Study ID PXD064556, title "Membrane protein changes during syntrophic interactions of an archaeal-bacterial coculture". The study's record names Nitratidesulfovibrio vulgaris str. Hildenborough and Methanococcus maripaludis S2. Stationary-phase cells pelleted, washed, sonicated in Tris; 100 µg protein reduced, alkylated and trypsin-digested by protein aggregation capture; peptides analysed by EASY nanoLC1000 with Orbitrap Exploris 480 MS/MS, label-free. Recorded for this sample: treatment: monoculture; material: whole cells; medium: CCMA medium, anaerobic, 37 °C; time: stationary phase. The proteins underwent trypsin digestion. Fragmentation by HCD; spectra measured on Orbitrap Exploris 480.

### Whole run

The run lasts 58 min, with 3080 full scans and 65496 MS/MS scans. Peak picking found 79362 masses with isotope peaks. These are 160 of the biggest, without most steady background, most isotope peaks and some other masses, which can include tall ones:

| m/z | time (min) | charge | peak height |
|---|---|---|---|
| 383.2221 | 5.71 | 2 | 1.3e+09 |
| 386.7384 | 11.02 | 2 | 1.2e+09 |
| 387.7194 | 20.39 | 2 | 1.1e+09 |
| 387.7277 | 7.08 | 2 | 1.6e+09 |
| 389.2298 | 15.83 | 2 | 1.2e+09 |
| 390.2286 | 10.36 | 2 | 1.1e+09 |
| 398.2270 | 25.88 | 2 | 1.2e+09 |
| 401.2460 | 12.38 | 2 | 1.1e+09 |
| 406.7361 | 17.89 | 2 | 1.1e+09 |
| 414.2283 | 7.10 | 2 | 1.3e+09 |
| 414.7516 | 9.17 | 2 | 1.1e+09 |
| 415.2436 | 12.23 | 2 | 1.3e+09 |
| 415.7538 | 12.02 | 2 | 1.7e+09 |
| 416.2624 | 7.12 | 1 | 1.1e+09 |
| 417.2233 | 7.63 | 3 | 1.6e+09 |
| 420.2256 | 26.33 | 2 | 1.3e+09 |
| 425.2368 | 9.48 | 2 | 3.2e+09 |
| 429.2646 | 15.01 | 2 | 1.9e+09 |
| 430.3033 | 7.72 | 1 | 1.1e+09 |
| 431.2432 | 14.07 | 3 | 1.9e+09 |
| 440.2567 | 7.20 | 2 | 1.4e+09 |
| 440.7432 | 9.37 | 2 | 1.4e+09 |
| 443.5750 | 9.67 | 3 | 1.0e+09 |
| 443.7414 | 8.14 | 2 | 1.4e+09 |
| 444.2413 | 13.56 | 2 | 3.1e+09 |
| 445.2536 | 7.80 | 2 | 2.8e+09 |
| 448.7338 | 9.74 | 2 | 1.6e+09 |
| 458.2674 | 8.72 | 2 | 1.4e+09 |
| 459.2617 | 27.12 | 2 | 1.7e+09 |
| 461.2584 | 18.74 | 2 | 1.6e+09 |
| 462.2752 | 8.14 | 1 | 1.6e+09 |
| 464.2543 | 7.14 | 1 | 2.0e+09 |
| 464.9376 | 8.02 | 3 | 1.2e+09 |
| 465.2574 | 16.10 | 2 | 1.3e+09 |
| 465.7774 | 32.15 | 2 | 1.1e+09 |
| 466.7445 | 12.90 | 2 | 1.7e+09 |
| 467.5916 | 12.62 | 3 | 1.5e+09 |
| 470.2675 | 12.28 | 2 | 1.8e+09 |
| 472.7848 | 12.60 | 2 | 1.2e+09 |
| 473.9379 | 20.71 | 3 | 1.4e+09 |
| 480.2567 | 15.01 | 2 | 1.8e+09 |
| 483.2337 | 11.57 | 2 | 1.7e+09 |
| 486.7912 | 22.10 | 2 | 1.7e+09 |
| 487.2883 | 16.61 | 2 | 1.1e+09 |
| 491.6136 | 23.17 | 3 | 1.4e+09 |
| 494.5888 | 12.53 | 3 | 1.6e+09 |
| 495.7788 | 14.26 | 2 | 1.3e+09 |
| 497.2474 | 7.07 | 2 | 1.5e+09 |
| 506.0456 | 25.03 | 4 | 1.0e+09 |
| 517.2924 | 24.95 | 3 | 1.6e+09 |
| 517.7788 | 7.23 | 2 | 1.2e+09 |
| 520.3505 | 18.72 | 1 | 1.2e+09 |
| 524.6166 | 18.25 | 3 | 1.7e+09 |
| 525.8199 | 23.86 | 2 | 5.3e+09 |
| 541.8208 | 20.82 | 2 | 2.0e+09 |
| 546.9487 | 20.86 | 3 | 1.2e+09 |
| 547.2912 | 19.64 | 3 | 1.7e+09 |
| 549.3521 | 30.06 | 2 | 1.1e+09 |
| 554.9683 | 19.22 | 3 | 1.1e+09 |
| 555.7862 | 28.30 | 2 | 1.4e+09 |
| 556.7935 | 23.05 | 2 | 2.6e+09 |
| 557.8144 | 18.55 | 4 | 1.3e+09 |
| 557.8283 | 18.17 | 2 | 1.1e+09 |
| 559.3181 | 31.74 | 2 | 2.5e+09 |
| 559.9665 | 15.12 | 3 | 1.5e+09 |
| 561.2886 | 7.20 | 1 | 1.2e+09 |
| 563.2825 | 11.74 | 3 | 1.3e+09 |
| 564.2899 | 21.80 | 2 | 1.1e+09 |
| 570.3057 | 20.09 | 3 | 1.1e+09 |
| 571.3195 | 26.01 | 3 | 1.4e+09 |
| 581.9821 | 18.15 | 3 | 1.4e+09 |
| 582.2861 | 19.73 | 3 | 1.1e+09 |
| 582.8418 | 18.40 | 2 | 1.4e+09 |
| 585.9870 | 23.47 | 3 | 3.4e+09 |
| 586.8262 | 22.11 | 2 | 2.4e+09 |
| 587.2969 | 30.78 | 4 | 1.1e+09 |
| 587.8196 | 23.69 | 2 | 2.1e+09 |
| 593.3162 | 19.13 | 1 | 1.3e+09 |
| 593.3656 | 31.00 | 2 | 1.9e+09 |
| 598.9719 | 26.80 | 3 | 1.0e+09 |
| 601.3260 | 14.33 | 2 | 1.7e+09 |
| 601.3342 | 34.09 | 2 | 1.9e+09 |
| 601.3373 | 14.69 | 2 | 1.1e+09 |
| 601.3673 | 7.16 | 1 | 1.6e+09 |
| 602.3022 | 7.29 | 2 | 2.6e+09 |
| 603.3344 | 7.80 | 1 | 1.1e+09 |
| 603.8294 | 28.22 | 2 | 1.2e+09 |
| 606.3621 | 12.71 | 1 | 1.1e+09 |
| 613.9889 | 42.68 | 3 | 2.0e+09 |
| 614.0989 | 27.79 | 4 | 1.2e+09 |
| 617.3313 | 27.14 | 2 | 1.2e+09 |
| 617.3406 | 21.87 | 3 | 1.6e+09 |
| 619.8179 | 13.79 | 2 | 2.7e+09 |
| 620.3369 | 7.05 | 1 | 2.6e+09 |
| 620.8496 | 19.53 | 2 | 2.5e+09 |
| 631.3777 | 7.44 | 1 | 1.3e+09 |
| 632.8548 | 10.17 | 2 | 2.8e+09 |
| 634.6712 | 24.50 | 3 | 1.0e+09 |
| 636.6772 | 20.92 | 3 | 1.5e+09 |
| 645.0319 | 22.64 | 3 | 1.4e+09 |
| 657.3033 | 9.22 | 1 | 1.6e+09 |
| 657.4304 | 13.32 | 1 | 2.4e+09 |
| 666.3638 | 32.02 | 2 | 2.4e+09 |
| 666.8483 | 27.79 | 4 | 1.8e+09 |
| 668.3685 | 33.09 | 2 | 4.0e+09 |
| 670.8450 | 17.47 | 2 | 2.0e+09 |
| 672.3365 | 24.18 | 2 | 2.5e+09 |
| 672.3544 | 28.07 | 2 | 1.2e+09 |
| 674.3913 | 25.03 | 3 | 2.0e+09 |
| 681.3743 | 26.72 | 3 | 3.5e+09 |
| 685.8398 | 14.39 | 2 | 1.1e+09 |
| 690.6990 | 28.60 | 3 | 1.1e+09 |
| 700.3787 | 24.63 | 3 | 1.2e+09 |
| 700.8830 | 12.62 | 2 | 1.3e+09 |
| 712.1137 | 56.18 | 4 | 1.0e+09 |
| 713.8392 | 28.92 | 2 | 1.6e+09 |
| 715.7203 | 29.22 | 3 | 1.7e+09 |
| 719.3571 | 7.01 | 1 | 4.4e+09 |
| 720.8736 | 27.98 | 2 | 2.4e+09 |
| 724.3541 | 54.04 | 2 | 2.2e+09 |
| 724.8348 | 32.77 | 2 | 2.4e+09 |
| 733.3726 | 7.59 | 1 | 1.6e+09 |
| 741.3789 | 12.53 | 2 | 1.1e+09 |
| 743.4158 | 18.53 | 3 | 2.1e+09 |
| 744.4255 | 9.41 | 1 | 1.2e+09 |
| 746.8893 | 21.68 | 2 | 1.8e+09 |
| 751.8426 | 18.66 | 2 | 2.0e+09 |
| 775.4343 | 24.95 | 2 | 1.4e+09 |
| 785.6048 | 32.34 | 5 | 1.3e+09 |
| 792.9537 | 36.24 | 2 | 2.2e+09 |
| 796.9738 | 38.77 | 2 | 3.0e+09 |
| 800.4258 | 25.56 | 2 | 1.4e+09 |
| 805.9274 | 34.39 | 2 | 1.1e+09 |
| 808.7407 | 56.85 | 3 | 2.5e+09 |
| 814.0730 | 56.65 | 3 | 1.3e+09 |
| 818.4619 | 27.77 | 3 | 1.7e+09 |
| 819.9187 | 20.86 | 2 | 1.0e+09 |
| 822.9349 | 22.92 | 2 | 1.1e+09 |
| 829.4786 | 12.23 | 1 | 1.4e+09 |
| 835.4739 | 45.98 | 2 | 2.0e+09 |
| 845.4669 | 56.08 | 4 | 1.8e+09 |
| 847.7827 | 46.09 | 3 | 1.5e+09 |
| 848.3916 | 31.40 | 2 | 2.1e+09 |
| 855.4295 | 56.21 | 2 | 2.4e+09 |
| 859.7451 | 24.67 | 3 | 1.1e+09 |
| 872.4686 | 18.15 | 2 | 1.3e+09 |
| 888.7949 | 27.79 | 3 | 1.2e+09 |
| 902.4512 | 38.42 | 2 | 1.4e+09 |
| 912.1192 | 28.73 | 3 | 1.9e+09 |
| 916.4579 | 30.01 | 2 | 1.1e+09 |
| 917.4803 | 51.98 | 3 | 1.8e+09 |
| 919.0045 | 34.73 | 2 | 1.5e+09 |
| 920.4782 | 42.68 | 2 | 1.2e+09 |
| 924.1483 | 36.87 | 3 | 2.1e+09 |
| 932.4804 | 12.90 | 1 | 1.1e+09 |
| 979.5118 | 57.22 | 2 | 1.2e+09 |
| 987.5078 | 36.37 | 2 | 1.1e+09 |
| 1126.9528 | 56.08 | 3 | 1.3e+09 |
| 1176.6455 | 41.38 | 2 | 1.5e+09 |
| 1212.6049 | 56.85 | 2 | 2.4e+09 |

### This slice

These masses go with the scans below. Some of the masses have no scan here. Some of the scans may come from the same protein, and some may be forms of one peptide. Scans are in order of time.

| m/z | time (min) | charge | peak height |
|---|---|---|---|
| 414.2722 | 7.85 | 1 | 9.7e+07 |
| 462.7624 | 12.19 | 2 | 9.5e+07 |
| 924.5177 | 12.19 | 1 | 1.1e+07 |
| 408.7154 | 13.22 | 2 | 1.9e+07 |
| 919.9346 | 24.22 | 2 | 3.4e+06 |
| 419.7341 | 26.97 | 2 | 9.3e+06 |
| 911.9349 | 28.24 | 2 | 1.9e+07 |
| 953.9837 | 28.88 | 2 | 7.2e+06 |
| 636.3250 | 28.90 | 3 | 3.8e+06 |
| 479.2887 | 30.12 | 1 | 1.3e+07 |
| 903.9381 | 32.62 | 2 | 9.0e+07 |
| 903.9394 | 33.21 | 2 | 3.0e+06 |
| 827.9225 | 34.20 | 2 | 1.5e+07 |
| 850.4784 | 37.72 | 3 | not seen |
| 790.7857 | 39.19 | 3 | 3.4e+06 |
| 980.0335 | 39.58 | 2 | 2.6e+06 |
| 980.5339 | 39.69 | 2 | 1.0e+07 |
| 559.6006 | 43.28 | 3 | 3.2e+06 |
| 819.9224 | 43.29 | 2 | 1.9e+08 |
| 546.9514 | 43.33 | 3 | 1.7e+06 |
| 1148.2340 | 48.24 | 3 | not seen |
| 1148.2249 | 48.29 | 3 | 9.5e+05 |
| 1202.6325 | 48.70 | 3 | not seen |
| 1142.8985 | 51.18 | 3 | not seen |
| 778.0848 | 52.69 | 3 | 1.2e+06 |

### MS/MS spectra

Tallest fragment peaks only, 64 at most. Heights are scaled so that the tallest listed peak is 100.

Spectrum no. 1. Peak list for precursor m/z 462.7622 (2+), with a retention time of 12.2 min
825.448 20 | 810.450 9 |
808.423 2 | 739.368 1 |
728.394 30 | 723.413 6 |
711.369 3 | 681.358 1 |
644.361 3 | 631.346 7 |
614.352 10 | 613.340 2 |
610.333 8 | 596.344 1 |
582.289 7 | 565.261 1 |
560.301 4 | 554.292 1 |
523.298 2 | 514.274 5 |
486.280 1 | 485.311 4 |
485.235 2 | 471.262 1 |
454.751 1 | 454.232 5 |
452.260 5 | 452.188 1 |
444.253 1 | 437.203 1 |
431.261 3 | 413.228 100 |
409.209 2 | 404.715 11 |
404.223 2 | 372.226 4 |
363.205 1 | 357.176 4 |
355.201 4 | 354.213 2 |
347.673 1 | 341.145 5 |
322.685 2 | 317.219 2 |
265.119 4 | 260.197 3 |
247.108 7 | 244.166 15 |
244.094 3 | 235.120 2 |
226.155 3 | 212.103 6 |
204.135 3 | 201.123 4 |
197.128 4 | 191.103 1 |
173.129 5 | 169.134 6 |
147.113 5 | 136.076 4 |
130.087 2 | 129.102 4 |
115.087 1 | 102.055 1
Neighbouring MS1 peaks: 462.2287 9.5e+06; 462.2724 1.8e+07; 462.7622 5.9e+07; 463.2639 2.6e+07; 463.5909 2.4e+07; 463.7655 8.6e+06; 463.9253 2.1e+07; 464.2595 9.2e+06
Interpretation: VPNELQPK - confident
From: Elongation factor 2 (fusA, Q6LXI2)
Peak labels: 413.23 = y7^2; 728.39 = y6; 825.45 = y7; 244.17 = y2; 404.72 = y7-NH3^2; 614.35 = y5; 582.29 = int. PNELQ; 212.10 = int. PN; 169.13 = a2; 147.11 = y1; 341.15 = int. PNE; 454.23 = int. PNEL; 197.13 = b2; 129.10 = y1-H2O; 357.18 = int. NEL; 485.31 = y4; 372.23 = y3; 355.20 = y3-NH3; 226.16 = y2-H2O; 711.37 = y6-NH3; 244.09 = int. NE; 485.24 = int. NELQ; 354.21 = y3-H2O; 130.09 = y1-NH3; 404.22 = y7-H2O^2; 808.42 = y7-NH3; 102.06 = imm. E; 681.36 = b6; 596.34 = y5-H2O
Likely interfering peptide: EYAENLGK/2 at m/z 462.23, with 204.14 = y2; 317.22 = y3; 431.26 = y4; 560.30 = y5; 631.35 = y6

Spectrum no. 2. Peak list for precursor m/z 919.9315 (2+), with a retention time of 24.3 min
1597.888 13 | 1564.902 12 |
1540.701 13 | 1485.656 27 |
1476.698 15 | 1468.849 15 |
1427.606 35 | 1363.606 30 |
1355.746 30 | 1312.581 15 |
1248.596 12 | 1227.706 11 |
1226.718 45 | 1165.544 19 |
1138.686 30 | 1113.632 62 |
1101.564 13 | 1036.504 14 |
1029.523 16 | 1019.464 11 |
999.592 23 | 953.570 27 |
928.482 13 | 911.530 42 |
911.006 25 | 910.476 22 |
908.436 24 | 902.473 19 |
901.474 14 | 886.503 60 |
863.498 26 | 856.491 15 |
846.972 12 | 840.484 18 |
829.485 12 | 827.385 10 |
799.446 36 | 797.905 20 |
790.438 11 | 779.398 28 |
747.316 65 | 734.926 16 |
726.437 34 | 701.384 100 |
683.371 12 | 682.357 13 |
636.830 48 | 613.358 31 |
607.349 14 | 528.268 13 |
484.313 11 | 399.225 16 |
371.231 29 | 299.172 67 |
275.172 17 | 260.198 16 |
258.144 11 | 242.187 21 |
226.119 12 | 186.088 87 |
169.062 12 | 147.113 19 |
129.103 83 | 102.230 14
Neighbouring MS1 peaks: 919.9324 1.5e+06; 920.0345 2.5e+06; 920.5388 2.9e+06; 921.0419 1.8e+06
Interpretation: GQILDM[Oxidation]EQEGDM[Oxidation]SIIK - confident
From: Elongation factor 2 (fusA, Q6LXI2)
Peak labels: 186.09 = b2; 129.10 = y1-H2O; 299.17 = b3; 1427.61 = y12; 1363.61 = y12-CH4SO; 779.40 = y7; 908.44 = y8; 147.11 = y1; 1165.54 = y10; 260.20 = y2; 1312.58 = y11; 1476.70 = y13-CH4SO; 607.35 = y5; 1036.50 = y9; 1540.70 = y13; 169.06 = b2-NH3; 1019.46 = y9-NH3; 827.39 = y14^2
Likely interfering peptide: IKELEINLGKPSLEQK/2 at m/z 920.04, with 242.19 = b2; 275.17 = y2; 371.23 = b3; 484.31 = b4; 613.36 = b5; 701.38 = y6; 726.44 = b6; 829.49 = y7; 840.48 = b7; 886.50 = y8; 953.57 = b8; 999.59 = y9; 1113.63 = y10; 1138.69 = b10; 1226.72 = y11; 1468.85 = y13; 1564.90 = b14; 1597.89 = y14

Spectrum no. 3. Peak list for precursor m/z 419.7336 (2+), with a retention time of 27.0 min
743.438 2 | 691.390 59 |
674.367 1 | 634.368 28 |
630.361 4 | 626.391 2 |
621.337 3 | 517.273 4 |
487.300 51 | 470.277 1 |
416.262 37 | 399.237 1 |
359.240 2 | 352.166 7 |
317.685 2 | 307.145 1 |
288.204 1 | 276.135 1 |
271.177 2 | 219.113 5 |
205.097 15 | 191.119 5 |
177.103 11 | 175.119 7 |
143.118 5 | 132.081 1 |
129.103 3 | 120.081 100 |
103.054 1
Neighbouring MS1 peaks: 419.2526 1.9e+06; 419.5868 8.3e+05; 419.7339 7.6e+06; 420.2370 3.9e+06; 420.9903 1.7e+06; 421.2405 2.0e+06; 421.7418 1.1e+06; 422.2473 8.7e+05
Interpretation: FGFAGAIR - confident
From: Elongation factor 2 (fusA, Q6LXI2)
Peak labels: 120.08 = imm. F; 691.39 = y7; 487.30 = y5; 416.26 = y4; 634.37 = y6; 205.10 = b2; 177.10 = a2; 175.12 = y1; 352.17 = b3; 191.12 = int. FA-CO; 219.11 = int. FA; 359.24 = y3; 271.18 = y2-NH3; 317.69 = y6^2; 276.14 = int. GFA; 399.24 = y4-NH3; 470.28 = y5-NH3; 288.20 = y2; 674.37 = y7-NH3

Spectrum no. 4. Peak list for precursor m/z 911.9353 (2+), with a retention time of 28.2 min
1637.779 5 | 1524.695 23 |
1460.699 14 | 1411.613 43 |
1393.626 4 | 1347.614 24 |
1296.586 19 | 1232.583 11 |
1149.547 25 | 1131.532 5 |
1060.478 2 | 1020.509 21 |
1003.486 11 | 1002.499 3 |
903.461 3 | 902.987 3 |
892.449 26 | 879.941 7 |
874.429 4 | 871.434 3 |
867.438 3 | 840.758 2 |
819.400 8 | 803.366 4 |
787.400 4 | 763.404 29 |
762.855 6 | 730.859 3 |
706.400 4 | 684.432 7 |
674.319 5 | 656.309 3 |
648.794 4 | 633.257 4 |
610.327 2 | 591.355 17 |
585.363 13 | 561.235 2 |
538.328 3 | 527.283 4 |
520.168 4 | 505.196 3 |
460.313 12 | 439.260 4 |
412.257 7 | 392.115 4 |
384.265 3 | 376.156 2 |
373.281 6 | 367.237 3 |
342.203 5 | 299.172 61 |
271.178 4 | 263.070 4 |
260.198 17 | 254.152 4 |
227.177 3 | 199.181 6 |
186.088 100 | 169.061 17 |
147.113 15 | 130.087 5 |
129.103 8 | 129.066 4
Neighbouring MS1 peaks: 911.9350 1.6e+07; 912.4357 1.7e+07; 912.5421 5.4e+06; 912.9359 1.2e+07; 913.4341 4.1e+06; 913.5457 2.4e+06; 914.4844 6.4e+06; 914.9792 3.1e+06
Compared with scan 2, the neutral mass is about 15.99 Da lighter. The peaks in common include scan 2's b2, b3, y1 and y2. Moved by the same mass: that scan's y5 to 591.36, y7 to 763.40, y8 to 892.45, y9 to 1020.51, y10 to 1149.55.
Interpretation: GQILDM[Oxidation]EQEGDMSIIK - confident
From: Elongation factor 2 (fusA, Q6LXI2)
Peak labels: 186.09 = b2; 299.17 = b3; 1411.61 = y12; 763.40 = y7; 892.45 = y8; 1149.55 = y10; 1347.61 = y12-CH4SO; 1524.70 = y13; 1020.51 = y9; 1296.59 = y11; 591.36 = y5; 169.06 = b2-NH3; 260.20 = y2; 147.11 = y1; 1460.70 = y13-CH4SO; 460.31 = y4; 1232.58 = y11-CH4SO; 1003.49 = y9-NH3; 129.10 = y1-H2O; 819.40 = y14^2; 879.94 = parent-CH4SO^2; 412.26 = b4; 373.28 = y3; 762.86 = y13^2; 199.18 = int. IL-CO; 342.20 = int. ILD; 1637.78 = y14; 130.09 = y1-NH3; 1131.53 = y10-H2O; 674.32 = b6; 648.79 = y11^2; 263.07 = int. DM[Oxidation]; 787.40 = y14-CH4SO^2; 520.17 = int. DM[Oxidation]EQ; 874.43 = y8-H2O; 527.28 = b5; 271.18 = a3; 803.37 = b7; 392.12 = int. DM[Oxidation]E; 227.18 = int. IL; 505.20 = int. LDM[Oxidation]E; 656.31 = b6-H2O; 384.27 = a4; 1002.50 = y9-H2O; 376.16 = int. LDM[Oxidation]

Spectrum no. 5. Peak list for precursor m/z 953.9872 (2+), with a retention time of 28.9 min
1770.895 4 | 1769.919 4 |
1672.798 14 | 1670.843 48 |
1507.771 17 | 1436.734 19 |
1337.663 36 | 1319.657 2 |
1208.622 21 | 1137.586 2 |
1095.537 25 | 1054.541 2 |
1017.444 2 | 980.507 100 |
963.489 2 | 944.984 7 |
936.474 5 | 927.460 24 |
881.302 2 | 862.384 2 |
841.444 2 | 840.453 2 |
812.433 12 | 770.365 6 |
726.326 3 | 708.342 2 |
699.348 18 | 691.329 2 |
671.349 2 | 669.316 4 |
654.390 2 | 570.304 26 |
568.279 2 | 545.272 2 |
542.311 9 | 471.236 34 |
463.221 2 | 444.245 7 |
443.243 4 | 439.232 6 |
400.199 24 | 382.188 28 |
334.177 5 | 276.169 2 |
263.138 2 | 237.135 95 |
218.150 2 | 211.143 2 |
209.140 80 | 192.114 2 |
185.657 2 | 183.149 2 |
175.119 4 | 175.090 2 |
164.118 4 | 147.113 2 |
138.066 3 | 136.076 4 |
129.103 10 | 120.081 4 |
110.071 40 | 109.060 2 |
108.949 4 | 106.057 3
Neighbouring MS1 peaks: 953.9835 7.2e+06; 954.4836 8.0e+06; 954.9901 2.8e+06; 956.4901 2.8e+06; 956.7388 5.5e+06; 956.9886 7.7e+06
Interpretation: HVYAVELDPITTEYTR - confident
From: Putative RNA methylase (MMP1601, Q6LWV3)
Peak labels: 980.51 = y8; 237.14 = b2; 209.14 = a2; 1670.84 = y14; 110.07 = imm. H; 1337.66 = y11; 471.24 = b4; 382.19 = b3-H2O; 570.30 = b5; 1095.54 = y9; 400.20 = b3; 927.46 = b8; 1208.62 = y10; 1436.73 = y12; 699.35 = b6; 1507.77 = y13; 812.43 = b7; 542.31 = a5; 944.98 = parent-H2O^2; 439.23 = y3; 770.37 = y6; 334.18 = int. VYA; 175.12 = y1; 1769.92 = y15; 669.32 = y5; 443.24 = a4; 136.08 = imm. Y; 1137.59 = b10; 671.35 = a6; 1319.66 = y11-H2O; 463.22 = int. YAVE; 963.49 = y8-NH3; 568.28 = y4; 263.14 = int. VY; 276.17 = y2; 183.15 = int. PI-CO; 211.14 = int. PI

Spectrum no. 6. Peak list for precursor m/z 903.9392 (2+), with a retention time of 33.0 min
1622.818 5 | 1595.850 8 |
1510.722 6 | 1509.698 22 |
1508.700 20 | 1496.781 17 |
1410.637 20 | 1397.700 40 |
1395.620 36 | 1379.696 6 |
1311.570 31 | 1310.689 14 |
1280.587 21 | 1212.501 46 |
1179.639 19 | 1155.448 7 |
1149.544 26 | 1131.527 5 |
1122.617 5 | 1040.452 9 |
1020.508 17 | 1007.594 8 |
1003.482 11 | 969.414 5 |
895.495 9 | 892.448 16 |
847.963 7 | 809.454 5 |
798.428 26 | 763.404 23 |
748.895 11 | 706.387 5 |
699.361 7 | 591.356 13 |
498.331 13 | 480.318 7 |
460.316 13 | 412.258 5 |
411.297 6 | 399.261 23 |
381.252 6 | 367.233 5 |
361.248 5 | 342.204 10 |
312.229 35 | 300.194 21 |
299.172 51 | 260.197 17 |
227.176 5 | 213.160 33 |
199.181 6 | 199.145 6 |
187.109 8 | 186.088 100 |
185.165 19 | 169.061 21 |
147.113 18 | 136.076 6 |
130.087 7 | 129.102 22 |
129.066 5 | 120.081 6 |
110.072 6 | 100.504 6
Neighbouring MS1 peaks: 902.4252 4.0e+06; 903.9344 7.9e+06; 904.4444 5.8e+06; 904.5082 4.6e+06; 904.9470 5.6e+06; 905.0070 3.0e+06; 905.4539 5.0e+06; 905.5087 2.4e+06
Relative to scan 4, the neutral mass is about 15.99 Da lighter. Recurring here: scan 4's y1, y2, y4, y5, y7, y8, y9 and y10. Shifted by that mass: scan 4's y11 to 1280.59, y12 to 1395.62, y13 to 1508.70.
Interpretation: GQILDMEQEGDMSIIK - confident
From: Elongation factor 2 (fusA, Q6LXI2)
Peak labels: 186.09 = b2; 299.17 = b3; 1395.62 = y12; 1149.54 = y10; 763.40 = y7; 1509.70 = y13 M+1; 129.10 = y1-H2O; 169.06 = b2-NH3; 1280.59 = y11; 1508.70 = y13; 147.11 = y1; 260.20 = y2; 1020.51 = y9; 892.45 = y8; 591.36 = y5; 460.32 = y4; 1003.48 = y9-NH3; 342.20 = int. ILD; 130.09 = y1-NH3; 199.18 = int. IL-CO; 706.39 = y6; 227.18 = int. IL; 1131.53 = y10-H2O; 412.26 = b4
Likely interfering peptide: IVVVSMGDVVRYETLK/2 at m/z 904.51, with 213.16 = b2; 312.23 = b3; 361.25 = y3; 411.30 = b4; 498.33 = b5; 809.45 = y6; 1007.59 = y8; 1122.62 = y9; 1179.64 = y10; 1310.69 = y11; 1496.78 = y13; 1595.85 = y14

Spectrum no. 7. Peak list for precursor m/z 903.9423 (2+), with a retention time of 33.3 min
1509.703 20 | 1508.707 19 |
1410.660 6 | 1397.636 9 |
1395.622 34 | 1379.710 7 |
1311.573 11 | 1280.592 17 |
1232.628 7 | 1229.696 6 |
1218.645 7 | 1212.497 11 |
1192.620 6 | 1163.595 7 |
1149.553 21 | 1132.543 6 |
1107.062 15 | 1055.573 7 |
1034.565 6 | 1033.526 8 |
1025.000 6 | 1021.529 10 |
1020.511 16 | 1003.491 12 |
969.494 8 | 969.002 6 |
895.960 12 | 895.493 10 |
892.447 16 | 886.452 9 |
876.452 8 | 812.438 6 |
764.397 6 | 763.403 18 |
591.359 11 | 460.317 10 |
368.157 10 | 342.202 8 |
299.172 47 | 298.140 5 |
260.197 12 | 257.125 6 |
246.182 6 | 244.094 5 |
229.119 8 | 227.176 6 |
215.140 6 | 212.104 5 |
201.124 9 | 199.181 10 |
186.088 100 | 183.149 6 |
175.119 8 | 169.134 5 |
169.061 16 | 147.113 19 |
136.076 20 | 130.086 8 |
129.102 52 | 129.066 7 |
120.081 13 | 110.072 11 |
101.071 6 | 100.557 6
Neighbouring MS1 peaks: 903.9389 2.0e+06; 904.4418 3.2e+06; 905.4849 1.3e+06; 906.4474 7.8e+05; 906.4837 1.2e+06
The same precursor as scan 6 and at about the same time. The peaks in common include scan 6's y5, y7, y8, y9, y10, y11, y12 and y13.
Interpretation: GQILDMEQEGDMSIIK - confident
From: Elongation factor 2 (fusA, Q6LXI2)
Peak labels: 186.09 = b2; 129.10 = y1-H2O; 299.17 = b3; 1395.62 = y12; 1149.55 = y10; 1509.70 = y13 M+1; 147.11 = y1; 1508.71 = y13; 763.40 = y7; 1280.59 = y11; 169.06 = b2-NH3; 892.45 = y8; 1020.51 = y9; 260.20 = y2; 1003.49 = y9-NH3; 591.36 = y5; 460.32 = y4; 199.18 = int. IL-CO; 201.12 = int. SI; 130.09 = y1-NH3; 229.12 = int. LD; 342.20 = int. ILD; 227.18 = int. IL; 101.07 = imm. Q

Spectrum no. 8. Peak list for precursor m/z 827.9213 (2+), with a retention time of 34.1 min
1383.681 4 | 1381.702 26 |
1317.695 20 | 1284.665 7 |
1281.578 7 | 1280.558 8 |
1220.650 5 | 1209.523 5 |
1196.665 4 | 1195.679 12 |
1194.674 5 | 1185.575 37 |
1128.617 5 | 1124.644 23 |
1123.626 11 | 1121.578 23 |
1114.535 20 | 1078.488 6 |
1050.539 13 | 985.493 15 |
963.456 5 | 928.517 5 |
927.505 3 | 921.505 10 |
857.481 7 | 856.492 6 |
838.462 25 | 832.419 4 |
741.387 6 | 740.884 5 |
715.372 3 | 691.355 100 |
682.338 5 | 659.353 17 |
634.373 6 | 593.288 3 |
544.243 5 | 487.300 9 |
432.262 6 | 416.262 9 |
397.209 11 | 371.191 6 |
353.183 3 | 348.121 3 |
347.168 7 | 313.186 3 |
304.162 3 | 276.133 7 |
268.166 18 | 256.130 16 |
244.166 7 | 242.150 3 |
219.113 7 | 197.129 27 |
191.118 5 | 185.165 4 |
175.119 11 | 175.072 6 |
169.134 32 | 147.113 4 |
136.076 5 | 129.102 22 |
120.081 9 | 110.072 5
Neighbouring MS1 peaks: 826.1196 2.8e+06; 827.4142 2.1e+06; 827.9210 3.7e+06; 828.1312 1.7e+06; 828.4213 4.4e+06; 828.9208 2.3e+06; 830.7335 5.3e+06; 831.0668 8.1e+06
Against scan 3, this peptide measures about 816.38 Da heavier. Shared peaks include that scan's y1, y4, y5 and y6.
Interpretation: SSVPVAEM[Oxidation]FGFAGAIR - confident
From: Elongation factor 2 (fusA, Q6LXI2)
Peak labels: 691.36 = y13^2; 1185.58 = y11; 169.13 = int. VP-CO; 197.13 = int. VP; 1381.70 = y13; 838.46 = y8; 1121.58 = y11-CH4SO; 1114.54 = y10; 1317.70 = y13-CH4SO; 268.17 = int. PVA; 659.35 = y13-CH4SO^2; 256.13 = b3-H2O; 985.49 = y9; 1050.54 = y10-CH4SO; 175.12 = y1; 397.21 = int. PVAE; 120.08 = imm. F; 416.26 = y4; 487.30 = y5; 219.11 = int. FA; 1284.67 = y12; 276.13 = int. GFA; 634.37 = y6; 741.39 = y14^2 M+1; 371.19 = b4; 175.07 = b2; 682.34 = y13-H2O^2; 191.12 = int. FA-CO; 740.88 = y14^2; 1220.65 = y12-CH4SO; 544.24 = int. PVAEM[Oxidation]; 353.18 = b4-H2O; 593.29 = y11^2; 313.19 = int. AGAI; 348.12 = int. AEM[Oxidation]; 242.15 = int. GAI

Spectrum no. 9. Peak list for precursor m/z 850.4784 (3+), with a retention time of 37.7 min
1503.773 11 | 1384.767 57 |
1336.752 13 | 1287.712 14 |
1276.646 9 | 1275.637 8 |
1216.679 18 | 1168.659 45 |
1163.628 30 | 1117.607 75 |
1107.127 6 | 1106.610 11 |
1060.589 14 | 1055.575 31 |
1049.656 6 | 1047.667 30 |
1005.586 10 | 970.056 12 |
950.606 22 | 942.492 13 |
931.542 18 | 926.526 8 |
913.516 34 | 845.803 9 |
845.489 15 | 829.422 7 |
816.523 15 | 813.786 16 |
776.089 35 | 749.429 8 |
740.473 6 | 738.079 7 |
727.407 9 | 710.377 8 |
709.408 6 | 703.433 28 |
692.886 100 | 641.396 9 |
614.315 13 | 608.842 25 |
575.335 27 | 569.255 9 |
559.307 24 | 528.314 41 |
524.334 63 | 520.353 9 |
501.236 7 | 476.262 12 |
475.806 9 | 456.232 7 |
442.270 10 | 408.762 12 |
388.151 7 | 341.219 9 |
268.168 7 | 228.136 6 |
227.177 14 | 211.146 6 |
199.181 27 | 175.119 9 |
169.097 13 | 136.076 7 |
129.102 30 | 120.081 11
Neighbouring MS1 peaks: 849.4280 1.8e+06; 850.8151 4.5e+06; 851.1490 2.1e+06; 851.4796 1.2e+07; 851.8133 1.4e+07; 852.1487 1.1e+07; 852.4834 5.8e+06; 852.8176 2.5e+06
Interpretation: LKENFISGASPMLNPPLVIPINGK - probable
From: Putative RNA methylase (MMP1601, Q6LWV3)
Peak labels: 524.33 = y10^2; 528.31 = y5; 1047.67 = y10; 129.10 = y1-H2O; 950.61 = y9; 942.49 = b9-H2O; 120.08 = imm. F; 727.41 = b6-H2O; 475.81 = y9^2; 641.40 = y6; 1276.65 = b12 M+1; 1275.64 = b12; 740.47 = y7

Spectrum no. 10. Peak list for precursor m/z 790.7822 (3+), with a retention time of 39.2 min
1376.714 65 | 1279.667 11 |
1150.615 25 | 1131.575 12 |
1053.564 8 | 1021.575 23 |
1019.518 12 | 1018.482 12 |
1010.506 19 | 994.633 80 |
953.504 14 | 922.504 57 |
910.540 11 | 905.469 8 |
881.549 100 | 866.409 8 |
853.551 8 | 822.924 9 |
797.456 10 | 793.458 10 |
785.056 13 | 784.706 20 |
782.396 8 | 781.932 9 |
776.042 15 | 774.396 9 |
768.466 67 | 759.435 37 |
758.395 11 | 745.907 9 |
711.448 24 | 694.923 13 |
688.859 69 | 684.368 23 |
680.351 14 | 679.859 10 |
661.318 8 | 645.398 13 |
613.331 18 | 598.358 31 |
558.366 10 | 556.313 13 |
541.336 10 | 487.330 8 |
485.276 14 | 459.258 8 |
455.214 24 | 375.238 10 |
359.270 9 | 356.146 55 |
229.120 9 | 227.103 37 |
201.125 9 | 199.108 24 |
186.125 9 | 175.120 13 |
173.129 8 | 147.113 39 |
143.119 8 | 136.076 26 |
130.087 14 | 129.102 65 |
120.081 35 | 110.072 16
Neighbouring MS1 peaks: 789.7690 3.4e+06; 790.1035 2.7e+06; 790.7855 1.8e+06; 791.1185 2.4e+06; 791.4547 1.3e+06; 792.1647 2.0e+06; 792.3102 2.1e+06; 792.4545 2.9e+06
Interpretation: GLLKEGGLIIPEEVYNSAQLVK - unlikely; else GLLKEGGIIIPEEVYNSAQIVK - unlikely; else GLLKEGGIIIPEEVYNSAQLVK - unlikely
From: Putative RNA methylase (MMP1601, Q6LWV3)
Peak labels (first sequence): 881.55 = b9; 994.63 = b10; 688.86 = y12^2; 768.47 = b8; 1376.71 = y12; 129.10 = y1-H2O; 922.50 = y8; 356.15 = int. PEE; 147.11 = y1; 759.44 = y7; 227.10 = int. PE; 598.36 = b6; 136.08 = imm. Y; 1150.62 = y10; 455.21 = int. PEEV; 199.11 = int. PE-CO; 1021.58 = y9; 680.35 = y12-NH3^2; 130.09 = y1-NH3; 645.40 = y6; 1279.67 = y11; 541.34 = b5; 679.86 = y12-H2O^2; 797.46 = b15-H2O^2; 558.37 = y5; 201.13 = int. EV-CO; 359.27 = y3; 229.12 = int. EV; 853.55 = a9; 487.33 = y4; 905.47 = y8-NH3; 143.12 = a2

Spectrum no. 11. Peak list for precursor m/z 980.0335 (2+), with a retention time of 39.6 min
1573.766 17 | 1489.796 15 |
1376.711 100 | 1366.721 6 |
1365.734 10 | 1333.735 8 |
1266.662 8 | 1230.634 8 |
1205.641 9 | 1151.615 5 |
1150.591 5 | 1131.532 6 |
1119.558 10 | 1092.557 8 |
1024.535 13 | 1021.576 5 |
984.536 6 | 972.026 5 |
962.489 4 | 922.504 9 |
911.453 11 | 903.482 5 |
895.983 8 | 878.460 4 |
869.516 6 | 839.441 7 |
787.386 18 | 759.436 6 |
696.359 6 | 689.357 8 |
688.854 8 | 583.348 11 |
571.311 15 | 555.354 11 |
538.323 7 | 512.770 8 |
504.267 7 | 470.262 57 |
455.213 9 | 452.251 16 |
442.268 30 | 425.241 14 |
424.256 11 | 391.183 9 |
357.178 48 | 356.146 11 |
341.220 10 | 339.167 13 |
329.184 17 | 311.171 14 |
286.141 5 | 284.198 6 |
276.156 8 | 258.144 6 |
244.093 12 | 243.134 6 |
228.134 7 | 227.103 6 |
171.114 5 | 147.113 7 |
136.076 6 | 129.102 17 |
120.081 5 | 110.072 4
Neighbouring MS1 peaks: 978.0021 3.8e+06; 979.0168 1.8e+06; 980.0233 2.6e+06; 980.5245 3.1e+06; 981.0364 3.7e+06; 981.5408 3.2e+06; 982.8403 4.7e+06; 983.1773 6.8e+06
Interpretation: EGGLIIPEEVYNSAQLVK - unlikely; else EGGIIIPEEVYNSAQIVK - unlikely; else EGGIIIPEEVYNSAQLVK - unlikely
From: Putative RNA methylase (MMP1601, Q6LWV3)
Peak labels (first sequence): 1376.71 = y12; 470.26 = b5; 357.18 = b4; 442.27 = a5; 129.10 = y1-H2O; 329.18 = a4; 452.25 = b5-H2O; 1489.80 = y13; 339.17 = b4-H2O; 244.09 = b3; 583.35 = b6; 356.15 = int. PEE; 555.35 = a6; 341.22 = int. QLV; 455.21 = int. PEEV; 922.50 = y8; 689.36 = y12^2 M+1; 688.85 = y12^2; 228.13 = int. GGL; 147.11 = y1; 136.08 = imm. Y; 284.20 = int. GLI; 227.10 = int. PE; 759.44 = y7; 1021.58 = y9; 171.11 = int. GL

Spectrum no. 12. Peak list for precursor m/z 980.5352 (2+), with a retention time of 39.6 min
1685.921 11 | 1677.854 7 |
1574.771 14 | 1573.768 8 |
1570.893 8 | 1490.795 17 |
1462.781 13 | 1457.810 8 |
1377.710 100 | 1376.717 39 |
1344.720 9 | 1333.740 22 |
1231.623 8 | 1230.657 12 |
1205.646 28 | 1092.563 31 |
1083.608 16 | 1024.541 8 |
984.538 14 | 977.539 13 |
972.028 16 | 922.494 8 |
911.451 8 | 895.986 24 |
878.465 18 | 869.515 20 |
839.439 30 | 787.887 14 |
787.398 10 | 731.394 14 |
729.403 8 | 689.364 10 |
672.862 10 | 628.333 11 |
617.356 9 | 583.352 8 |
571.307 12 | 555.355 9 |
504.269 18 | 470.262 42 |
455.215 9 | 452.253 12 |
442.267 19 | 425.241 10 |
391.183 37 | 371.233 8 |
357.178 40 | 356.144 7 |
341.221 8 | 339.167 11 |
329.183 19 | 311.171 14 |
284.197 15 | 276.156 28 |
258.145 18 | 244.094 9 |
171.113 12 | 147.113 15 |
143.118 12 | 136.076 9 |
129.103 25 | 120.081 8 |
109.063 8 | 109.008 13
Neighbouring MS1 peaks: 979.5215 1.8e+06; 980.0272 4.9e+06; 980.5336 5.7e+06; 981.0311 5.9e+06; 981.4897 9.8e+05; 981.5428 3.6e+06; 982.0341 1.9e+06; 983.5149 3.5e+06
Interpretation: EGGLIIPEEVYNSAQLVK at M+1 - unlikely; else EGGIIIPEEVYNSAQIVK at M+1 - unlikely; else EGGIIIPEEVYNSAQLVK at M+1 - unlikely
From: Putative RNA methylase (MMP1601, Q6LWV3)
Peak labels (first sequence): 1377.71 = y12 M+1; 470.26 = b5; 357.18 = b4; 1376.72 = y12; 129.10 = y1-H2O; 329.18 = a4; 442.27 = a5; 284.20 = int. GLI; 147.11 = y1; 452.25 = b5-H2O; 339.17 = b4-H2O; 244.09 = b3; 555.36 = a6; 136.08 = imm. Y; 455.22 = int. PEEV; 583.35 = b6; 341.22 = int. QLV; 922.49 = y8; 356.14 = int. PEE

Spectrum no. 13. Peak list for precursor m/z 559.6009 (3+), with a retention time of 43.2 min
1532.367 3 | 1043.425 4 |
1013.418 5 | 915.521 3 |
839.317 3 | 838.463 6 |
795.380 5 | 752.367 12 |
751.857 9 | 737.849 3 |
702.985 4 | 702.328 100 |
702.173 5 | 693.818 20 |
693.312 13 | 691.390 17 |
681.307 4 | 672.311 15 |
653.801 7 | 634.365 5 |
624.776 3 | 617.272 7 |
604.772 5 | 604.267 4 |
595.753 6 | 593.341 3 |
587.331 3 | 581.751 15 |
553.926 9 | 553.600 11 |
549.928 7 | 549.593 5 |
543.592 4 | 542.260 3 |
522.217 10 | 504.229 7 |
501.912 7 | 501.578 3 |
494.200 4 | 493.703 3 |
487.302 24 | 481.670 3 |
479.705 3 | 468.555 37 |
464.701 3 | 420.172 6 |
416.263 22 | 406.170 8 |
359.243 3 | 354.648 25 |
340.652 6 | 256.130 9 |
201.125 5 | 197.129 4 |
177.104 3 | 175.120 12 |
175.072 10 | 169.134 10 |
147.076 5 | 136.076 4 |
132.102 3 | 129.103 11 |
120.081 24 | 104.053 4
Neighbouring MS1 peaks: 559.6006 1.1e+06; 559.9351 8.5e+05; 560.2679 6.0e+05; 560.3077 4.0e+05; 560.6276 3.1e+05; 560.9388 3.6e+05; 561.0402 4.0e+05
Compared with scan 8, this peptide measures about 21.95 Da heavier. Shared peaks include scan 8's b2, y1, y4, y5, y6 and y8. Shifted by that mass, divided by the ion's charge: that scan's y11^2 to 604.27, y13^2 to 702.33, y14^2 to 751.86.
Interpretation: SSVPVAEMFGFAGAIR with a calcium ion in place of two protons (+37.947 Da); the site is not settled - probable
From: Elongation factor 2 (fusA, Q6LXI2)
Peak labels: 702.33 = y13^2; 468.56 = y13^3; 487.30 = y5; 120.08 = imm. F; 416.26 = y4; 693.82 = y13-NH3^2; 691.39 = y7; 175.12 = y1; 553.60 = parent-H2O^3; 169.13 = int. VP-CO; 175.07 = b2; 256.13 = b3-H2O; 751.86 = y14^2; 553.93 = parent-NH3^3; 653.80 = y12^2; 838.46 = y8; 595.75 = y11-NH3^2; 634.37 = y6; 795.38 = y15^2; 604.77 = y11^2 M+1; 147.08 = a2; 604.27 = y11^2; 104.05 = imm. M; 197.13 = int. VP; 1043.43 = b10; 501.58 = y14^3; 359.24 = y3

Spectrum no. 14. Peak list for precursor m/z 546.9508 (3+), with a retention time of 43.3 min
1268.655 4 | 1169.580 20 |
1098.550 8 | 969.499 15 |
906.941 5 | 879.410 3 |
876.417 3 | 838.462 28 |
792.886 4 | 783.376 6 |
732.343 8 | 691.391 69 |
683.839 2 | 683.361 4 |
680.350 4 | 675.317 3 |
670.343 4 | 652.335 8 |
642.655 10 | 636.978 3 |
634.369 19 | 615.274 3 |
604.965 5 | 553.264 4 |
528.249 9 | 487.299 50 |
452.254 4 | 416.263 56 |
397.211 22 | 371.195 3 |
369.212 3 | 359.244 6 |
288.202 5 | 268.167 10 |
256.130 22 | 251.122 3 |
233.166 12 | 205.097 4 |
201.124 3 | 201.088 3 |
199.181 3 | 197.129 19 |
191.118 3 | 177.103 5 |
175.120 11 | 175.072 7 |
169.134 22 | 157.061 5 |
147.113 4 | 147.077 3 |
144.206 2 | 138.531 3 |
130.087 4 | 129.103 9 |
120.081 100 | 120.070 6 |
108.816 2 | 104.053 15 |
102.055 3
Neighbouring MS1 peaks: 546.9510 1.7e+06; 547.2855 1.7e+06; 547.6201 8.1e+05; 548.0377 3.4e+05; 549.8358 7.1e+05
Against scan 8, this peptide measures about 16.00 Da lighter. Recurring here: that scan's b2, b4, y1, y4, y5, y6 and y8. Moved by the same mass, divided by the ion's charge: scan 8's y9 to 969.50, y10 to 1098.55, y11 to 1169.58, y12 to 1268.66, y13^2 to 683.36.
Interpretation: SSVPVAEMFGFAGAIR - confident
From: Elongation factor 2 (fusA, Q6LXI2)
Peak labels: 120.08 = imm. F; 691.39 = y7; 416.26 = y4; 487.30 = y5; 838.46 = y8; 397.21 = int. PVAE; 169.13 = int. VP-CO; 256.13 = b3-H2O; 1169.58 = y11; 634.37 = y6; 197.13 = int. VP; 969.50 = y9; 104.05 = imm. M; 175.12 = y1; 268.17 = int. PVA; 528.25 = int. PVAEM; 652.34 = b7-H2O; 1098.55 = y10; 175.07 = b2; 359.24 = y3; 783.38 = b8-H2O; 157.06 = b2-H2O; 177.10 = int. FG-CO; 288.20 = y2; 670.34 = b7; 683.36 = y13^2; 1268.66 = y12; 205.10 = int. FG; 452.25 = b5-H2O; 201.09 = int. AE; 102.06 = imm. E; 675.32 = int. PVAEMF; 147.08 = a2; 371.20 = b4

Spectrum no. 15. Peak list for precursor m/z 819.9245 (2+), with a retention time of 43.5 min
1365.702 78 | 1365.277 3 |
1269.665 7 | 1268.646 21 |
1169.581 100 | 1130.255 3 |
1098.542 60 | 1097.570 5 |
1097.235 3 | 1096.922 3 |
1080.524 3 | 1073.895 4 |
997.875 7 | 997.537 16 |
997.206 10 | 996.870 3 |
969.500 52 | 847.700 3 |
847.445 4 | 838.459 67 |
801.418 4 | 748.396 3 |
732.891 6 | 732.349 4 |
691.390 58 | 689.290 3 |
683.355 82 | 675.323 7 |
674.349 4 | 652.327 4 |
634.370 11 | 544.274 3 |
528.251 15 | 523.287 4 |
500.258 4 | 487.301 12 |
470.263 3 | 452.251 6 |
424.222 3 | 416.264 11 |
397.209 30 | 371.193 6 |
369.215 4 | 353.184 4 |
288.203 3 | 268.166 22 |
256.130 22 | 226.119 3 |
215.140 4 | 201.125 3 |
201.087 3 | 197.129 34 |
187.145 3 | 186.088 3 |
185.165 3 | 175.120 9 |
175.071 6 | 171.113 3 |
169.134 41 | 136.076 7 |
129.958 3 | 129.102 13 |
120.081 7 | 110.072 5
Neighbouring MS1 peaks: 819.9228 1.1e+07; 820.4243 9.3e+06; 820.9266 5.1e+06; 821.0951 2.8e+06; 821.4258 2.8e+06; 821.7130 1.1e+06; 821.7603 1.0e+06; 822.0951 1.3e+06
Same neutral mass as scan 14, at another charge and at about the same time. Recurring here: that scan's y6, y7, y8, y9, y10, y11, y12 and y13^2.
Interpretation: SSVPVAEMFGFAGAIR - confident
From: Elongation factor 2 (fusA, Q6LXI2)
Peak labels: 1169.58 = y11; 683.36 = y13^2; 1365.70 = y13; 838.46 = y8; 1098.54 = y10; 691.39 = y7; 969.50 = y9; 169.13 = int. VP-CO; 197.13 = int. VP; 397.21 = int. PVAE; 268.17 = int. PVA; 256.13 = b3-H2O; 1268.65 = y12; 528.25 = int. PVAEM; 487.30 = y5; 416.26 = y4; 634.37 = y6; 175.12 = y1; 675.32 = int. PVAEMF; 120.08 = imm. F; 371.19 = b4; 175.07 = b2; 732.89 = y14^2; 452.25 = b5-H2O; 353.18 = b4-H2O; 652.33 = b7-H2O; 523.29 = b6-H2O; 171.11 = int. VA; 1080.52 = y10-H2O; 288.20 = y2; 201.09 = int. AE; 470.26 = b5

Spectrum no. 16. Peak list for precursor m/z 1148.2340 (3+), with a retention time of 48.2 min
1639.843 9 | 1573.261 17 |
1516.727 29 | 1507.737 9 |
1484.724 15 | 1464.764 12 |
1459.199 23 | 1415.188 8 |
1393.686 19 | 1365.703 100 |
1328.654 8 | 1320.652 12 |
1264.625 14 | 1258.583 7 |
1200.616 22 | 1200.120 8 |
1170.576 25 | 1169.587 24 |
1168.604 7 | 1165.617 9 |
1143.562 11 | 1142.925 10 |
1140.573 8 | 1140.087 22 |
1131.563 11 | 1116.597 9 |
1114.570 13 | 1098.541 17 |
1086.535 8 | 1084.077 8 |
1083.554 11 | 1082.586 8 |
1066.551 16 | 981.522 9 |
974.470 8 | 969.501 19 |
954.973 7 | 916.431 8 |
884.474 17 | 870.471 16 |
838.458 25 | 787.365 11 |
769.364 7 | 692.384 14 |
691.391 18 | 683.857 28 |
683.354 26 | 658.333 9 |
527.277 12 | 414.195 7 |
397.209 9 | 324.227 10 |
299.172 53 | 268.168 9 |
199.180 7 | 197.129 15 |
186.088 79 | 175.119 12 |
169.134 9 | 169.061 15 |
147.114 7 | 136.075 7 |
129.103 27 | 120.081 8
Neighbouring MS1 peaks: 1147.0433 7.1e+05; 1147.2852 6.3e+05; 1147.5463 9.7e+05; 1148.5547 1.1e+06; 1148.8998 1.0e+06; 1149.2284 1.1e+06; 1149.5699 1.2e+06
Against scan 4, the neutral mass is about 1619.82 Da heavier. The peaks in common include scan 4's b2, b3 and b5.
Interpretation: GQILDMEQEGDM[Oxidation]SIIKSSVPVAEMFGFAGAIR - probable
From: Elongation factor 2 (fusA, Q6LXI2)
Peak labels: 1365.70 = y13; 186.09 = b2; 299.17 = b3; 683.86 = y13^2 M+1; 683.35 = y13^2; 838.46 = y8; 1169.59 = y11; 1200.62 = y23^2 M+1; 969.50 = y9; 691.39 = y7; 1098.54 = y10; 197.13 = int. VP; 169.06 = b2-NH3; 1264.63 = y24^2; 1464.76 = y14; 175.12 = y1; 527.28 = b5; 787.37 = b7; 169.13 = int. VP-CO; 658.33 = b6; 268.17 = int. PVA; 397.21 = int. PVAE; 1328.65 = y25^2; 1200.12 = y23^2; 120.08 = imm. F; 1086.54 = y30^3; 769.36 = b7-H2O

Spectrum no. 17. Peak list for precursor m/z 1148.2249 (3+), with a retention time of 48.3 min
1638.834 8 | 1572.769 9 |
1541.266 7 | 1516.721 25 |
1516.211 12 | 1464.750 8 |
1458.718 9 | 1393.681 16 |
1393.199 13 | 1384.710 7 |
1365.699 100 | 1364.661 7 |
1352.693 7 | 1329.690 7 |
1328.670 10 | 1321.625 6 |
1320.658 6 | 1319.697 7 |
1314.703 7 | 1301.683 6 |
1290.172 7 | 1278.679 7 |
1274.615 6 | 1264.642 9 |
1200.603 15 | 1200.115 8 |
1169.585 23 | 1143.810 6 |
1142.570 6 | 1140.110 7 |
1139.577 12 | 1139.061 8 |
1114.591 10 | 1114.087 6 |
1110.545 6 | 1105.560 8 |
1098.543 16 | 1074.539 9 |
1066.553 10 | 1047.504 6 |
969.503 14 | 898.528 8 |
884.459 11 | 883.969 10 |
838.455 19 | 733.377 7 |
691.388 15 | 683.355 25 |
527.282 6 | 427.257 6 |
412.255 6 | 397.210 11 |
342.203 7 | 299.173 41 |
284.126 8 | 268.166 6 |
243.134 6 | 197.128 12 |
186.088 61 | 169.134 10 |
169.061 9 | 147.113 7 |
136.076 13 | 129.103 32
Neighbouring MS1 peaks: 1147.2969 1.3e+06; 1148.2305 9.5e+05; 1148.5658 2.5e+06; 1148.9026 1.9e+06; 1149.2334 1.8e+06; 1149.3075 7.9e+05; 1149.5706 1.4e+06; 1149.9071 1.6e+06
The same precursor as scan 16 and at about the same time. Shared peaks include that scan's y10, y11, y13, y13^2, y14, y23^2, y24^2 and y25^2.
Interpretation: GQILDMEQEGDM[Oxidation]SIIKSSVPVAEMFGFAGAIR - probable
From: Elongation factor 2 (fusA, Q6LXI2)
Peak labels: 1365.70 = y13; 186.09 = b2; 299.17 = b3; 683.36 = y13^2; 1516.72 = y28^2 M+1; 1169.59 = y11; 838.46 = y8; 1098.54 = y10; 691.39 = y7; 969.50 = y9; 1393.20 = y26^2; 197.13 = int. VP; 1516.21 = y28^2; 397.21 = int. PVAE; 883.97 = y17^2; 169.13 = int. VP-CO; 1114.59 = y21^2 M+1; 1328.67 = y25^2; 169.06 = b2-NH3; 1458.72 = y27^2; 1572.77 = y29^2; 1264.64 = y24^2; 1638.83 = y16; 1105.56 = y21-NH3^2; 1464.75 = y14; 1200.12 = y23^2; 342.20 = int. ILD; 527.28 = b5; 412.26 = b4; 1142.57 = parent-NH3^3; 1114.09 = y21^2; 268.17 = int. PVA

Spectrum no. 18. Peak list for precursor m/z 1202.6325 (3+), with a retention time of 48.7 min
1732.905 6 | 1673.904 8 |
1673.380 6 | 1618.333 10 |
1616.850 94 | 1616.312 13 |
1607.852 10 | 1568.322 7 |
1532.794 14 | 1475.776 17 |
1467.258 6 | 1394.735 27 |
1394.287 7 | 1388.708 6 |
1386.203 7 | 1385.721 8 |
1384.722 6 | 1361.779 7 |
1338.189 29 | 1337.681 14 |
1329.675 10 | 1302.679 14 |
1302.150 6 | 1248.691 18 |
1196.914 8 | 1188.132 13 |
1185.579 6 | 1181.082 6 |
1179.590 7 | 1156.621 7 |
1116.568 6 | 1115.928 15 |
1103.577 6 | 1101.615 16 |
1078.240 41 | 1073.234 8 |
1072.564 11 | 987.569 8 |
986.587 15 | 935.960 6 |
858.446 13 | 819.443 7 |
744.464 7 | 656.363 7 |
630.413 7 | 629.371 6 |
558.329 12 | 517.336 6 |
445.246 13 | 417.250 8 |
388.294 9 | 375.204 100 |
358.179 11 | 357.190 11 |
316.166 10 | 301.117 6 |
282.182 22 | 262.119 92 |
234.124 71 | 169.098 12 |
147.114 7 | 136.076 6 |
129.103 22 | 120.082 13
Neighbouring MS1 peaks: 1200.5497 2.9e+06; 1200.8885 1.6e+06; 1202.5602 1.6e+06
Interpretation: NFLPALYLANDGKIDIDQENLFDELNLELKK - confident
From: Conserved hypothetical archaeal protein (MMP1516, Q6LX37)
Peak labels: 375.20 = b3; 262.12 = b2; 234.12 = a2; 1338.19 = y23^2 M+1; 282.18 = int. LPA; 129.10 = y1-H2O; 1248.69 = y10; 1475.78 = y25^2; 1101.62 = y9; 986.59 = y8; 1337.68 = y23^2; 858.45 = y14-NH3^2; 445.25 = int. PALY; 120.08 = imm. F; 169.10 = int. PA; 558.33 = int. PALYL; 357.19 = b3-H2O; 358.18 = b3-NH3; 1607.85 = y28-NH3^2; 388.29 = y3; 1385.72 = y24-NH3^2; 819.44 = b7; 744.46 = y6; 1361.78 = y11; 147.11 = y1; 1179.59 = b21^2; 630.41 = y5; 629.37 = int. PALYLA; 517.34 = y4; 1732.91 = y14; 1467.26 = y25-NH3^2; 136.08 = imm. Y; 301.12 = int. AND; 1302.15 = y22^2

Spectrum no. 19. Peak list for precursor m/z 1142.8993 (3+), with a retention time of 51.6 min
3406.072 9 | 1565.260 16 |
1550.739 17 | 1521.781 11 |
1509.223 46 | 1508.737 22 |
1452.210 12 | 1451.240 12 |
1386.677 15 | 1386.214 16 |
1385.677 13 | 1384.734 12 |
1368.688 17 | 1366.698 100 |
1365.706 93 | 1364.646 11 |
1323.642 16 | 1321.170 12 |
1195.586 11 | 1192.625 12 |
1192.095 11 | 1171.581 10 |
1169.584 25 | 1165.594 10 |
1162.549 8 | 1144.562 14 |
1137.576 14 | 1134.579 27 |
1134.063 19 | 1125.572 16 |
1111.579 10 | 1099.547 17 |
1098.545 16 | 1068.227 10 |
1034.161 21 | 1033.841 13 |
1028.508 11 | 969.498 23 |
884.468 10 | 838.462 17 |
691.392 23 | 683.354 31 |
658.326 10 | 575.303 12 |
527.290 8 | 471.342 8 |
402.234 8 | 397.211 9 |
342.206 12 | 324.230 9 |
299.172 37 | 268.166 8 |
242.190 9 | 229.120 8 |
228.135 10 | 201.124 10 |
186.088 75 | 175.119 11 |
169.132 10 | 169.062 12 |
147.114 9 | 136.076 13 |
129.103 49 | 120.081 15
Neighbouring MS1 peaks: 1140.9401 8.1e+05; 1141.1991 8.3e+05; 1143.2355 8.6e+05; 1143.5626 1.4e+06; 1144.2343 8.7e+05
Relative to scan 17, this peptide measures about 15.98 Da lighter. Recurring here: scan 17's b5, y7, y8, y9, y10, y11, y13 and y13^2.
Interpretation: GQILDMEQEGDMSIIKSSVPVAEMFGFAGAIR - probable
From: Elongation factor 2 (fusA, Q6LXI2)
Peak labels: 1366.70 = y13 M+1; 1365.71 = y13; 186.09 = b2; 299.17 = b3; 683.35 = y13^2; 1169.58 = y11; 969.50 = y9; 691.39 = y7; 838.46 = y8; 1099.55 = y10 M+1; 1098.55 = y10; 120.08 = imm. F; 169.06 = b2-NH3; 342.21 = int. ILD; 175.12 = y1; 658.33 = b6; 397.21 = int. PVAE; 527.29 = b5; 268.17 = int. PVA; 402.23 = int. KSSV

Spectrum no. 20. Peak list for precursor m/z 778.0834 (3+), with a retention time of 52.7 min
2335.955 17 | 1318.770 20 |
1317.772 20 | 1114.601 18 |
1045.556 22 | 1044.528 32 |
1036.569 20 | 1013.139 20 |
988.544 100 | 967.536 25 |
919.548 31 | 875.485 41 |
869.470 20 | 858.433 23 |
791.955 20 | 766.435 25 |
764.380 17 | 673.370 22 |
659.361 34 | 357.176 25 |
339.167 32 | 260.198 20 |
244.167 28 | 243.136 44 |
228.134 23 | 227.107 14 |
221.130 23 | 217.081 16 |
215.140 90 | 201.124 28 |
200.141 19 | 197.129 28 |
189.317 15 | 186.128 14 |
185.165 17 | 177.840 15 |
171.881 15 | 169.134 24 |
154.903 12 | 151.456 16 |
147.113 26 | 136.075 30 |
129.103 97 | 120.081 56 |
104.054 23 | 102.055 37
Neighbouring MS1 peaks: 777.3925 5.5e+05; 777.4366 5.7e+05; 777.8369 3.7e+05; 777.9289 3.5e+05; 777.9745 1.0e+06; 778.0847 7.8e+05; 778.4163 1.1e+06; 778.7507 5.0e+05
Interpretation: ELNPESMTLDGLISTLKTELK - probable
From: Conserved hypothetical archaeal protein (MMP1516, Q6LX37)
Peak labels: 988.54 = y18^2; 129.10 = y1-H2O; 215.14 = a2; 243.14 = b2; 875.49 = y16^2; 102.06 = a1; 659.36 = y18^3; 339.17 = b3-H2O; 919.55 = y8; 201.12 = int. IS; 147.11 = y1; 766.44 = y14^2; 357.18 = b3; 104.05 = imm. M; 228.13 = int. LN; 1045.56 = y19^2; 1318.77 = y12 M+1; 260.20 = y2; 1036.57 = y19-H2O^2; 1317.77 = y12; 200.14 = int. LN-CO; 217.08 = int. ES

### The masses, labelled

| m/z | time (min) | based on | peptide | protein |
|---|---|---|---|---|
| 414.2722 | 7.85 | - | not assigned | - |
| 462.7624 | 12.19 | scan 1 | VPNELQPK | fusA |
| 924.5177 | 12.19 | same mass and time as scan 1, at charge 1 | VPNELQPK | fusA |
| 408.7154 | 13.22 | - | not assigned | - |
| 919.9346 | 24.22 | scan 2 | GQILDM[Oxidation]EQEGDM[Oxidation]SIIK | fusA |
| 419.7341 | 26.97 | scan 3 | FGFAGAIR | fusA |
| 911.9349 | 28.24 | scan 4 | GQILDM[Oxidation]EQEGDMSIIK | fusA |
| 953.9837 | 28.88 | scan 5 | HVYAVELDPITTEYTR | Putative RNA methylase (Q6LWV3) |
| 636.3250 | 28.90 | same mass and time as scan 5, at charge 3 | HVYAVELDPITTEYTR | Putative RNA methylase (Q6LWV3) |
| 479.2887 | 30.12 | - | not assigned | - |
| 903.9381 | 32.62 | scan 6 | GQILDMEQEGDMSIIK | fusA |
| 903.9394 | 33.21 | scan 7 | GQILDMEQEGDMSIIK | fusA |
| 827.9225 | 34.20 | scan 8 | SSVPVAEM[Oxidation]FGFAGAIR | fusA |
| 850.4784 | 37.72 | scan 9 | LKENFISGASPMLNPPLVIPINGK | Putative RNA methylase (Q6LWV3) |
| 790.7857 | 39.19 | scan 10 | GLLKEGGLIIPEEVYNSAQLVK (I or L uncertain) | Putative RNA methylase (Q6LWV3) |
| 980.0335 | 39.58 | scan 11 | EGGLIIPEEVYNSAQLVK (I or L uncertain) | Putative RNA methylase (Q6LWV3) |
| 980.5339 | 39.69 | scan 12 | EGGLIIPEEVYNSAQLVK at M+1 (I or L uncertain) | Putative RNA methylase (Q6LWV3) |
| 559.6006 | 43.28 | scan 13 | SSVPVAEMFGFAGAIR with a calcium ion in place of two protons (+37.947 Da); the site is not settled | fusA |
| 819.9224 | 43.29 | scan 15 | SSVPVAEMFGFAGAIR | fusA |
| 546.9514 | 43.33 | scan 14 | SSVPVAEMFGFAGAIR | fusA |
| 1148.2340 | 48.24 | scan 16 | GQILDMEQEGDM[Oxidation]SIIKSSVPVAEMFGFAGAIR | fusA |
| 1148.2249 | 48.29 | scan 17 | GQILDMEQEGDM[Oxidation]SIIKSSVPVAEMFGFAGAIR | fusA |
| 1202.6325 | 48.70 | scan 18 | NFLPALYLANDGKIDIDQENLFDELNLELKK | Conserved hypothetical archaeal protein (Q6LX37) |
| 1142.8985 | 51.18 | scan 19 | GQILDMEQEGDMSIIKSSVPVAEMFGFAGAIR | fusA |
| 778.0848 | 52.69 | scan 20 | ELNPESMTLDGLISTLKTELK | Conserved hypothetical archaeal protein (Q6LX37) |

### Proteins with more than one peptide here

- Scans 1, 2, 3, 4, 6, 7, 8, 13, 14, 15, 16, 17 and 19: 5 peptides of Elongation factor 2 (fusA, Q6LXI2). These scans cover residues 656-687 and 706-713 of its 727 residues.
- Scans 5, 9, 10, 11 and 12: 4 peptides of Putative RNA methylase (MMP1601, Q6LWV3). These scans cover residues 58-73, 128-149 and 210-233 of its 260 residues.
- Scans 18 and 20: 2 peptides of Conserved hypothetical archaeal protein (MMP1516, Q6LX37). These scans cover residues 107-127 and 192-222 of its 222 residues.